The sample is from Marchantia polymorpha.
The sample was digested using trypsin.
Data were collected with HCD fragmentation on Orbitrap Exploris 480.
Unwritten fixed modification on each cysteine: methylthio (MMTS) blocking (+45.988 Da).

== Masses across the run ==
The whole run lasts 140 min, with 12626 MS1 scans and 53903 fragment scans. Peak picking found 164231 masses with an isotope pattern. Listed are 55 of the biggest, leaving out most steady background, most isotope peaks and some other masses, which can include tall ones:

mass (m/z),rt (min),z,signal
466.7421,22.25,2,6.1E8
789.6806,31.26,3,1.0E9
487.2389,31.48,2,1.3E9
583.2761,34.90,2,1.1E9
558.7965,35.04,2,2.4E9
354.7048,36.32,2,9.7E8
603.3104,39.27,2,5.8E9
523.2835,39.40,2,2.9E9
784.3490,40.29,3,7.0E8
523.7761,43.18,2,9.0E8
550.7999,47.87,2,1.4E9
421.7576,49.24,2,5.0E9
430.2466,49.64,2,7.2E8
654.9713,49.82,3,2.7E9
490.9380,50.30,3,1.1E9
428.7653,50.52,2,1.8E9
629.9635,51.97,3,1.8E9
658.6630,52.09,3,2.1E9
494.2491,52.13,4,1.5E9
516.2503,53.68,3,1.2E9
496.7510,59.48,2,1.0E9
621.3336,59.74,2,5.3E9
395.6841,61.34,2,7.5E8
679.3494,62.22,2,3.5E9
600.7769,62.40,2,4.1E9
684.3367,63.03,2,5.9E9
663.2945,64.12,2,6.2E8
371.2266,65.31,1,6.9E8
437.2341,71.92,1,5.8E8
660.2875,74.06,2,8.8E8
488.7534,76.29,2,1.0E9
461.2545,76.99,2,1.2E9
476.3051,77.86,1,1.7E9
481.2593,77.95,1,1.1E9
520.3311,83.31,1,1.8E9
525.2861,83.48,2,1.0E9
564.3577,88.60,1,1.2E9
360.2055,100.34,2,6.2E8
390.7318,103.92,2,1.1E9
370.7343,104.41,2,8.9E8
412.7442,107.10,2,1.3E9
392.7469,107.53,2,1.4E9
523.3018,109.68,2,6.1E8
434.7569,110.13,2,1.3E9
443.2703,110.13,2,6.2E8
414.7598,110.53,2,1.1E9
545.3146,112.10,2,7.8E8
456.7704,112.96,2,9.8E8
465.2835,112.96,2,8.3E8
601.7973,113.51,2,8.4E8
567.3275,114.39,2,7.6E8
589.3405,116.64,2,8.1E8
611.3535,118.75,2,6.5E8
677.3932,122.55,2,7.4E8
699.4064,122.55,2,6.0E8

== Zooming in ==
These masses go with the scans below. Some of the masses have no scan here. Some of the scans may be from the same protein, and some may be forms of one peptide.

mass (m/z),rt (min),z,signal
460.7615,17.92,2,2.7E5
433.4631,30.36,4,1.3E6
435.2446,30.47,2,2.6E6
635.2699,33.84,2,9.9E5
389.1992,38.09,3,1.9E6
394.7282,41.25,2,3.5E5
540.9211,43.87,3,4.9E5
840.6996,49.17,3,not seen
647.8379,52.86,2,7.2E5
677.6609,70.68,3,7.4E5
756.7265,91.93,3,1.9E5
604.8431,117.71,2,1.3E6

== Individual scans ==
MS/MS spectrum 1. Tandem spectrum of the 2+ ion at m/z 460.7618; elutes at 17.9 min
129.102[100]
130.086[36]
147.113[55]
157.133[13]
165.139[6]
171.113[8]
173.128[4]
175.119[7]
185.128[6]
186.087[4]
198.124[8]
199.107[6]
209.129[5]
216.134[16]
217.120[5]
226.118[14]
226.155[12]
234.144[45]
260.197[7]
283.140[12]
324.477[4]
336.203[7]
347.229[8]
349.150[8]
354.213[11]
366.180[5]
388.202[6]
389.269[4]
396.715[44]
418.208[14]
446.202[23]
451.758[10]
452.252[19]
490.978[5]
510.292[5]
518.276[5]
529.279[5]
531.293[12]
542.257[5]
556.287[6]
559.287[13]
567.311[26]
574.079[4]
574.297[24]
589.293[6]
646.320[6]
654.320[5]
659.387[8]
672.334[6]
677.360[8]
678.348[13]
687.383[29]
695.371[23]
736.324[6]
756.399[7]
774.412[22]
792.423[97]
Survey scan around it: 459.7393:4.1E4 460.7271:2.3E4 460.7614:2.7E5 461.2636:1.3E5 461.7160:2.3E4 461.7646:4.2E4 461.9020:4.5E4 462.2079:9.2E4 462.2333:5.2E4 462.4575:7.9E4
Likeliest peptide: KPQGYLSK, almost certain, 99%
From: Uncharacterized protein (AXG93_1200s1020, A0A176WLQ7)
Annotated peaks: {"129.102": "y1-H2O", "792.423": "y7", "147.113": "y1", "234.144": "y2", "396.715": "y7(2+)", "130.086": "y1-NH3", "687.383": "b6", "567.311": "y5", "574.297": "b5", "446.202": "PQGY internal", "695.371": "y6", "774.412": "b7", "452.252": "parent-NH3(2+)", "216.134": "y2-H2O", "226.118": "PQ internal", "678.348": "y6-NH3", "559.287": "PQGYL internal", "283.140": "PQG internal", "226.155": "b2", "354.213": "b3", "451.758": "parent-H2O(2+)", "659.387": "a6", "349.150": "QGY internal", "347.229": "y3", "677.360": "y6-H2O", "198.124": "PQ-CO internal", "756.399": "b7-H2O", "336.203": "b3-H2O", "556.287": "b5-H2O", "388.202": "y7-NH3(2+)", "646.320": "PQGYLS internal", "209.129": "b2-NH3", "510.292": "y4", "217.120": "y2-NH3", "186.087": "QG internal"}

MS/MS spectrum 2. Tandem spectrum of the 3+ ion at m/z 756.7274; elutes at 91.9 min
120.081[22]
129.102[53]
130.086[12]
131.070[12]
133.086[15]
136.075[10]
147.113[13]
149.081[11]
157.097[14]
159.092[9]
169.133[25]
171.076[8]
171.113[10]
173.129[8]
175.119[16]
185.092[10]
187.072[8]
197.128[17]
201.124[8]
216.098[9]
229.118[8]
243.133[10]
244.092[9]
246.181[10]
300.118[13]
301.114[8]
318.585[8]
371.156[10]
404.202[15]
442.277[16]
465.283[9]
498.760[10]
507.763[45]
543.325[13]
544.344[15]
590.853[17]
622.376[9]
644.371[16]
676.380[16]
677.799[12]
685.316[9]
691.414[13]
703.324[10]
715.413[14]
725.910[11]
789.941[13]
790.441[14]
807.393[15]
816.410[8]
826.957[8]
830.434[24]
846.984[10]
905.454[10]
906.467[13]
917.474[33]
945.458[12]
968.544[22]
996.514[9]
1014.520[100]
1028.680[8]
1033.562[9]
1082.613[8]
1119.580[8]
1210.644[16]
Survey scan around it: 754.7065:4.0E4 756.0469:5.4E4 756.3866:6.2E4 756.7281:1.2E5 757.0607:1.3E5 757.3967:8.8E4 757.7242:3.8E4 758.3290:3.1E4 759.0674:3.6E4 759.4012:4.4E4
Likeliest peptide: STATNVEIELPVPSDATTPAVR, almost certain, 99%
From: MHD domain-containing protein (AXG93_4368s1540, A0A176VY07)
Annotated peaks: {"1014.520": "y10", "507.763": "y10(2+)", "917.474": "y9", "830.434": "y8", "1210.644": "y12", "644.371": "y6", "442.277": "y4", "175.119": "y1", "715.413": "y7", "300.118": "PSD internal", "543.325": "y5", "945.458": "b9", "371.156": "PSDA internal", "703.324": "b7", "498.760": "y10-H2O(2+)", "685.316": "b7-H2O", "996.514": "y10-H2O", "171.076": "b2-H2O", "816.410": "b8"}

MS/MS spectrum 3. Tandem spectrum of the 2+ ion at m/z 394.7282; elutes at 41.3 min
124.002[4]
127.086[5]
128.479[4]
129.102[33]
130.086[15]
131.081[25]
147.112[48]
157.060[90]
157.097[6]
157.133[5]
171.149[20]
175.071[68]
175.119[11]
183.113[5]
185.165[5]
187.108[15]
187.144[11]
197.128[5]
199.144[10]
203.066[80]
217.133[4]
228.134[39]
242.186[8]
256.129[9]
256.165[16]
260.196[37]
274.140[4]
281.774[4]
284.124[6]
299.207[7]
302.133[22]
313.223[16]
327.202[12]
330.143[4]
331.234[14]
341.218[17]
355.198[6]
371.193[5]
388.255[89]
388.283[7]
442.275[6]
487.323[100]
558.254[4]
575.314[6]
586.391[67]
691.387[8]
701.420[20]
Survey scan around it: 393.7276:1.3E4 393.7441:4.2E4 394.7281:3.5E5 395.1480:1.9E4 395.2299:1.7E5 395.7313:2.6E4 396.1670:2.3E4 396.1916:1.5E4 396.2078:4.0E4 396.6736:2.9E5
Likeliest peptide: SDVVGALK, almost certain, 99%
From: MHD domain-containing protein (AXG93_4368s1540, A0A176VY07)
Annotated peaks: {"487.323": "y5", "388.255": "y4", "203.066": "b2", "175.071": "a2", "586.391": "y6", "147.112": "y1", "228.134": "VGA internal", "260.196": "y2", "129.102": "y1-H2O", "302.133": "b3", "171.149": "VV-CO internal", "701.420": "y7", "341.218": "VGAL internal", "313.223": "y3-H2O", "256.165": "VVG internal", "130.086": "y1-NH3", "331.234": "y3", "327.202": "VVGA internal", "199.144": "VV internal", "242.186": "y2-H2O", "157.097": "VG internal", "284.124": "b3-H2O", "371.193": "DVVG internal", "274.140": "a3"}

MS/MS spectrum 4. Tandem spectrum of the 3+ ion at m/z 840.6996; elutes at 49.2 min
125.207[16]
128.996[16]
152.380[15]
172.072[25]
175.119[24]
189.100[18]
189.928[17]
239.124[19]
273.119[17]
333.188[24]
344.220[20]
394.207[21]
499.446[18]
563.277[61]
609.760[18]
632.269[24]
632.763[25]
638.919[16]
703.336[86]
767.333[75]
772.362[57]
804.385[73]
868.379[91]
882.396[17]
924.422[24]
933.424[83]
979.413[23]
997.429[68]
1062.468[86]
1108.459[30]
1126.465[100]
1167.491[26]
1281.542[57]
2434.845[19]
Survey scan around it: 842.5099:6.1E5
Likeliest peptide: GNTSQLHGEENNLEETGM(+15.99)TEASR, almost certain, 99%
From: Midasin (Mp_1g16360, A0AAF6AQT0)
Annotated peaks: {"1126.465": "y10", "868.379": "y8", "703.336": "y7-CH4SO", "1062.468": "y10-CH4SO", "933.424": "y9-CH4SO", "767.333": "y7", "804.385": "y8-CH4SO", "997.429": "y9", "563.277": "y5", "1281.542": "b12", "1108.459": "y10-H2O", "1167.491": "b11", "172.072": "b2", "632.763": "b12-NH3(2+)", "175.119": "y1", "333.188": "y3", "924.422": "b9", "632.269": "b12-H2O(2+)", "979.413": "b18(2+)", "273.119": "b3"}

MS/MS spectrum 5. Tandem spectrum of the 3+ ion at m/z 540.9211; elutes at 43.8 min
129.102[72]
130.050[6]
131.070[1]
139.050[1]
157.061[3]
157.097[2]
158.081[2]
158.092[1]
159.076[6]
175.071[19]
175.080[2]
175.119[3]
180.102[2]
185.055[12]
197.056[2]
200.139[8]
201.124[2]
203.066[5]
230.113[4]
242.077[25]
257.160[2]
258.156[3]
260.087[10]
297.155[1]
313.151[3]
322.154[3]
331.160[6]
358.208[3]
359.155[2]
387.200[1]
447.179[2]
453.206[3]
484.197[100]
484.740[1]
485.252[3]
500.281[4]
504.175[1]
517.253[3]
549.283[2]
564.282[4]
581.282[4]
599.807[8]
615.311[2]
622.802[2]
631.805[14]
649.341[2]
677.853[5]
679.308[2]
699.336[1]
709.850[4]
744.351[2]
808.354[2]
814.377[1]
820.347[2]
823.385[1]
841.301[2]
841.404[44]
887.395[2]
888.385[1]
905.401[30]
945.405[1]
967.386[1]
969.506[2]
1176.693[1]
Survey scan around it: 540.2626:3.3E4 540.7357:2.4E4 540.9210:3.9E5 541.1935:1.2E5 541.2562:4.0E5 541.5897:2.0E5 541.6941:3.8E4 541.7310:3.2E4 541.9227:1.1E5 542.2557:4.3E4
Likeliest peptide: DSGVTGAKPEDLEM(+15.99)R, almost certain, 99%
From: Midasin (Mp_1g16360, A0AAF6AQT0)
Annotated peaks: {"841.404": "y7-CH4SO", "905.401": "y7", "242.077": "b3-H2O", "175.071": "a2", "631.805": "y11(2+)", "185.055": "b2-H2O", "260.087": "b3", "599.807": "y11-CH4SO(2+)", "331.160": "a4", "203.066": "b2", "677.853": "y13-CH4SO(2+)", "564.282": "y4", "500.281": "y4-CH4SO", "581.282": "y10(2+)", "230.113": "TGA internal", "709.850": "y13(2+)", "453.206": "y7(2+)", "358.208": "TGAK internal", "517.253": "y8(2+)", "258.156": "y2-CH4SO", "322.154": "y2", "175.119": "y1", "485.252": "y8-CH4SO(2+)", "257.160": "GAK internal", "549.283": "y10-CH4SO(2+)", "615.311": "y5-CH4SO", "887.395": "y7-H2O", "359.155": "b4", "679.308": "y5", "808.354": "y6", "622.802": "y11-H2O(2+)", "744.351": "y6-CH4SO", "387.200": "y3-CH4SO", "158.092": "y1-NH3", "699.336": "b8-NH3"}

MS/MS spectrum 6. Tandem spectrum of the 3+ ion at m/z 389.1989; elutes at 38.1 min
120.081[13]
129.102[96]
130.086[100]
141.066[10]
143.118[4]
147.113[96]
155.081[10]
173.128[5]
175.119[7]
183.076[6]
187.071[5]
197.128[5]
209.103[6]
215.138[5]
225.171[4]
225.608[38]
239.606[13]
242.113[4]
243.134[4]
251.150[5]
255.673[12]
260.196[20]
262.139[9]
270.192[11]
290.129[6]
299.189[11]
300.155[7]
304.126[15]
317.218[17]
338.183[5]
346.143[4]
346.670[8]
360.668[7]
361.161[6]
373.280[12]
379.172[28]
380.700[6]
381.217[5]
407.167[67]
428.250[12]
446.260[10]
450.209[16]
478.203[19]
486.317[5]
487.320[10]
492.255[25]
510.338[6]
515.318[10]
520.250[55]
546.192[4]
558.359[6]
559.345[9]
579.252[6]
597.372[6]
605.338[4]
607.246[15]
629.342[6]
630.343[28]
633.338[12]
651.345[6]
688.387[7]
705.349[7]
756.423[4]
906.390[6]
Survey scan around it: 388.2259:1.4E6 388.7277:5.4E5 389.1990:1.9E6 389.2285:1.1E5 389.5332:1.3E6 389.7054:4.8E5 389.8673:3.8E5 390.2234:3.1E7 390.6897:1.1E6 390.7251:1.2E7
Likeliest peptide: GT(-18.01)EAHELEGLK, more likely than not, 65% or GTE(-18.01)AHELEGLK, less likely, 25%
Too few site-determining ions to place the modification firmly.
From: Uncharacterized protein (Mp_4g15120, A0AAF6BA33)
Annotated peaks (best match): {"130.086": "y1-NH3", "147.113": "y1", "129.102": "y1-H2O", "260.196": "y2", "478.203": "b5", "317.218": "y3", "450.209": "a5", "304.126": "b6(2+)", "607.246": "b6", "239.606": "b5(2+)", "428.250": "y4-H2O", "446.260": "y4", "141.066": "b2", "559.345": "y5", "360.668": "b7(2+)", "688.387": "y6", "300.155": "LEG internal", "906.390": "b9", "579.252": "a6", "242.113": "a3"}

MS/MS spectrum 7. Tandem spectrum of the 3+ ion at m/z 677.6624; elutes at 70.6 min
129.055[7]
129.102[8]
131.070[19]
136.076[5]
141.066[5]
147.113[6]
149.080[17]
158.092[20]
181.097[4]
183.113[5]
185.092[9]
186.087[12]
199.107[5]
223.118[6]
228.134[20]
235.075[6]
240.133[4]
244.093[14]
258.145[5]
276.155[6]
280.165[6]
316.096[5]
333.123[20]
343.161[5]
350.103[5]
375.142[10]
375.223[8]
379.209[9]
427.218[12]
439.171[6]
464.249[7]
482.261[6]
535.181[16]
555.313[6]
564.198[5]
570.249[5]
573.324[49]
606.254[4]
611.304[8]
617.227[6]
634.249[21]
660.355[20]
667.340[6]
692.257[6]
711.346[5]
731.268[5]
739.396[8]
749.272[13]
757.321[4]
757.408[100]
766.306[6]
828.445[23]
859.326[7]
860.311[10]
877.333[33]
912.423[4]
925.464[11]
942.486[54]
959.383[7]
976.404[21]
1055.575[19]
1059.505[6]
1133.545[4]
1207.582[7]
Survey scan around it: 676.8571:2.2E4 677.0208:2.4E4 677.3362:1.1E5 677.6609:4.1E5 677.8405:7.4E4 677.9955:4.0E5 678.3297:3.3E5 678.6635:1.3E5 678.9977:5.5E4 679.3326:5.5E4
Likeliest peptide: NAM(+15.99)SDVDQVINAPSPTVEK, almost certain, 99%
From: Uncharacterized protein (Mp_4g15120, A0AAF6BA33)
Annotated peaks: {"757.408": "y7", "942.486": "y9", "573.324": "y5", "877.333": "b8", "828.445": "y8", "976.404": "b9", "634.249": "b6", "158.092": "a2", "333.123": "b3", "660.355": "y6", "228.134": "QV internal", "1055.575": "y10", "535.181": "b5", "244.093": "DQ internal", "749.272": "b7", "186.087": "b2", "427.218": "PTVE internal", "925.464": "y9-NH3", "860.311": "b8-NH3", "185.092": "PS internal", "379.209": "y7(2+)", "129.102": "y1-H2O", "739.396": "y7-H2O", "611.304": "PSPTVE internal", "375.223": "y3", "959.383": "b9-NH3", "859.326": "b8-H2O", "276.155": "y2", "147.113": "y1", "482.261": "PSPTV internal", "617.227": "b6-NH3", "555.313": "y5-H2O", "235.075": "M(+15.99)S internal", "258.145": "y2-H2O", "350.103": "M(+15.99)SD internal", "570.249": "b6-CH4SO", "316.096": "b3-NH3", "343.161": "VDQ internal", "731.268": "b7-H2O", "199.107": "PT internal", "606.254": "a6", "181.097": "PT-H2O internal"}

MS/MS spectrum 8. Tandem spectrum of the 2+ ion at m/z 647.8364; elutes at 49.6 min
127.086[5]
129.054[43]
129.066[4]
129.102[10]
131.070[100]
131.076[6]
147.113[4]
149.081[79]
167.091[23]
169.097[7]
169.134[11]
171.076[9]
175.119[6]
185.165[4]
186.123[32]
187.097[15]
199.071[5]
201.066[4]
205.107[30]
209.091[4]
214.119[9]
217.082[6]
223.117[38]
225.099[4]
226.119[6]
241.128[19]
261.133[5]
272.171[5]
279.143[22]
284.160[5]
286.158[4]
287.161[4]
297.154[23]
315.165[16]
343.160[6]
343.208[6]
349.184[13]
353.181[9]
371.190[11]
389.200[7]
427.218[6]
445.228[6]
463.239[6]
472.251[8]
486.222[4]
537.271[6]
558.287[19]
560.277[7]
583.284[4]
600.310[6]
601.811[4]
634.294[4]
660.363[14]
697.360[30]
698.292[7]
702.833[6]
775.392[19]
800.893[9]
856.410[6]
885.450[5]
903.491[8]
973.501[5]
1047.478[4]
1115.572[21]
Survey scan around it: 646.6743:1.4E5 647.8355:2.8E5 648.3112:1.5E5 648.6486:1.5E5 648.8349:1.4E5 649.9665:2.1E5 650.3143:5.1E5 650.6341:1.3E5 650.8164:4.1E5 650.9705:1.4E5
Likeliest peptide: unknown

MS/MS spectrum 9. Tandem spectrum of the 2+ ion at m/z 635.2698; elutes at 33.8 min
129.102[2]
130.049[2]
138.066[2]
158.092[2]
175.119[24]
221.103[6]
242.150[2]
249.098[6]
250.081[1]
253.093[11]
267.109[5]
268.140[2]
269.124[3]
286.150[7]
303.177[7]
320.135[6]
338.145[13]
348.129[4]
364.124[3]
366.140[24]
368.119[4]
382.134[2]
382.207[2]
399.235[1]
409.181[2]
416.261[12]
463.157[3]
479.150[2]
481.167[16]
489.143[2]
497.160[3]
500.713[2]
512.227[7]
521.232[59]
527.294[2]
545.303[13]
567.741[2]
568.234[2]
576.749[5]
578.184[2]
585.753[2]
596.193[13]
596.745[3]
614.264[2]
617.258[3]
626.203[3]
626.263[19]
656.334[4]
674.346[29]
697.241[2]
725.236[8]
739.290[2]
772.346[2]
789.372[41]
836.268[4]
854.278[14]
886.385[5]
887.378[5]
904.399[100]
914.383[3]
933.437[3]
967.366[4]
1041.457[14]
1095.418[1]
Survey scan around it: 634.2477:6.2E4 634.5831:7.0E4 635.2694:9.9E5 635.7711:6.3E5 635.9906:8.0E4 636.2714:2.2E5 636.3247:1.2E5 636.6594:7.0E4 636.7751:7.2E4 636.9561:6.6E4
Likeliest peptide: (+42.01)-GEHDDEELQR, almost certain, 99%
From: Deubiquitinating enzyme MINDY-3/4 conserved domain-containing protein (AXG93_1040s1290, A0A176VHR9)
Annotated peaks: {"904.399": "y7", "521.232": "y8(2+)", "789.372": "y6", "674.346": "y5", "175.119": "y1", "366.140": "b3", "626.263": "parent-H2O(2+)", "481.167": "b4", "854.278": "b7", "1041.457": "y8", "338.145": "a3", "545.303": "y4", "596.193": "b5", "416.261": "y3", "253.093": "HD internal", "725.236": "b6", "303.177": "y2", "512.227": "y8-H2O(2+)", "286.150": "y2-NH3", "249.098": "EH-H2O internal", "576.749": "y9-H2O(2+)", "267.109": "EH internal", "886.385": "y7-H2O", "887.378": "y7-NH3", "967.366": "b8", "656.334": "y5-H2O", "348.129": "b3-H2O", "836.268": "b7-H2O", "368.119": "HDD internal", "463.157": "b4-H2O", "364.124": "EHD-H2O internal", "497.160": "EHDD internal", "489.143": "DDEE internal", "158.092": "y1-NH3", "527.294": "y4-H2O", "772.346": "y6-NH3", "585.753": "y9(2+)", "242.150": "LQ internal", "382.134": "EHD internal", "697.241": "a6", "578.184": "b5-H2O", "1095.418": "b9", "399.235": "y3-NH3"}

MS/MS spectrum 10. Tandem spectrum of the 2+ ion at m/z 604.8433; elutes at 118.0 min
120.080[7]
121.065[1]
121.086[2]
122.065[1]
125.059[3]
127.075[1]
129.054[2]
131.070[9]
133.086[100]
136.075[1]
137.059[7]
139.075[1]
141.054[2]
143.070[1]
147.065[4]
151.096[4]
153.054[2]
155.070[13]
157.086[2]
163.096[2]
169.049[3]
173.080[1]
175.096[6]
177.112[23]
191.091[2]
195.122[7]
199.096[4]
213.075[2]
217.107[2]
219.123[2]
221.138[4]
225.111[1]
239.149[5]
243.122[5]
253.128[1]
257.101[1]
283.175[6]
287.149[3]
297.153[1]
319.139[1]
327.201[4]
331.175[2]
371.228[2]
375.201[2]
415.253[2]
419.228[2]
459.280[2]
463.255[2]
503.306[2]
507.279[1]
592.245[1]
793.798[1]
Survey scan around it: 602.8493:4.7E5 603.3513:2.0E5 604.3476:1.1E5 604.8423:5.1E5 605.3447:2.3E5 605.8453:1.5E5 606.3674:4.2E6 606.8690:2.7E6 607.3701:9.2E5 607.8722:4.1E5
Likeliest peptide: none found

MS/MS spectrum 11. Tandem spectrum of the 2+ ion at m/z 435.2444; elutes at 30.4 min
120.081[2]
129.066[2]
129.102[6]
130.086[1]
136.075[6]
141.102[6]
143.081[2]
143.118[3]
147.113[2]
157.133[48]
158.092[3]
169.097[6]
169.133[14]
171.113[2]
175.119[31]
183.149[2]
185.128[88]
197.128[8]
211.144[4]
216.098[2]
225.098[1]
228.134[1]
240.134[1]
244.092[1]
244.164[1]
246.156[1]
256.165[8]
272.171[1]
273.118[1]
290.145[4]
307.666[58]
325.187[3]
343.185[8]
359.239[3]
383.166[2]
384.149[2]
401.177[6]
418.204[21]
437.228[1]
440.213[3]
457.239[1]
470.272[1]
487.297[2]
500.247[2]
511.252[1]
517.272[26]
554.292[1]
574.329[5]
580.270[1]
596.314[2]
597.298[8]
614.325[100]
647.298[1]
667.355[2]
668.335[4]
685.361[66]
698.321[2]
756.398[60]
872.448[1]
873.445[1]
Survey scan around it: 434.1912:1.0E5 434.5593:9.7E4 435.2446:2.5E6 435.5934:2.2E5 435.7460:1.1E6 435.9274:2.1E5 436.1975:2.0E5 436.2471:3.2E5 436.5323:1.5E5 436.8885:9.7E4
Likeliest peptide: IAAPVQDR, almost certain, 99%
From: Deubiquitinating enzyme MINDY-3/4 conserved domain-containing protein (AXG93_1040s1290, A0A176VHR9)
Annotated peaks: {"614.325": "y5", "185.128": "b2", "685.361": "y6", "756.398": "y7", "307.666": "y5(2+)", "157.133": "a2", "175.119": "y1", "517.272": "y4", "418.204": "y3", "169.133": "PV-CO internal", "256.165": "b3", "343.185": "y6(2+)", "597.298": "y5-NH3", "197.128": "PV internal", "141.102": "AP-CO internal", "401.177": "y3-NH3", "169.097": "AP internal", "668.335": "y6-NH3", "290.145": "y2", "325.187": "PVQ internal", "440.213": "PVQD internal", "158.092": "y1-NH3", "667.355": "y6-H2O", "143.081": "AA internal", "216.098": "QD-CO internal", "500.247": "y4-NH3", "596.314": "y5-H2O", "244.092": "QD internal", "228.134": "VQ internal", "273.118": "y2-NH3", "240.134": "AAP internal"}

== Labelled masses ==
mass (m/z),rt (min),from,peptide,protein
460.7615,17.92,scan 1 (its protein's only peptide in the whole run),KPQGYLSK,Uncharacterized protein (A0A176WLQ7) (rests on one peptide)
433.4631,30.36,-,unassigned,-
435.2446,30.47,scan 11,IAAPVQDR,Deubiquitinating enzyme MINDY-3/4 conserved domain-containing protein (A0A176VHR9)
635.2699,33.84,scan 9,(+42.01)-GEHDDEELQR,Deubiquitinating enzyme MINDY-3/4 conserved domain-containing protein (A0A176VHR9)
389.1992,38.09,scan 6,GT(-18.01)EAHELEGLK (site uncertain),Uncharacterized protein (A0AAF6BA33)
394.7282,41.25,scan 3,SDVVGALK,MHD domain-containing protein (A0A176VY07)
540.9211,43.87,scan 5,DSGVTGAKPEDLEM(+15.99)R,Midasin (A0AAF6AQT0)
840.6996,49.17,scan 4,GNTSQLHGEENNLEETGM(+15.99)TEASR,Midasin (A0AAF6AQT0)
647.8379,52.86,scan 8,unassigned,-
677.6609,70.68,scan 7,NAM(+15.99)SDVDQVINAPSPTVEK,Uncharacterized protein (A0AAF6BA33)
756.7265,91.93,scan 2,STATNVEIELPVPSDATTPAVR,MHD domain-containing protein (A0A176VY07)
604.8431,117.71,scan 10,unassigned,-

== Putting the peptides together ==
- Scans 2 and 3: 2 peptides of MHD domain-containing protein (AXG93_4368s1540, A0A176VY07). These scans cover residues 194-201 and 327-348 of its 447 residues.
- Scans 4 and 5: 2 peptides of Midasin (Mp_1g16360, A0AAF6AQT0). These scans cover residues 4963-4977 and 5190-5212 of its 5756 residues.
- Scans 6 and 7: 2 peptides of Uncharacterized protein (Mp_4g15120, A0AAF6BA33). These scans cover residues 1355-1365 and 1379-1397 of its 1483 residues.
- Scans 9 and 11: 2 peptides of Deubiquitinating enzyme MINDY-3/4 conserved domain-containing protein (AXG93_1040s1290, A0A176VHR9). These scans cover residues 238-247 and 339-346 of its 879 residues.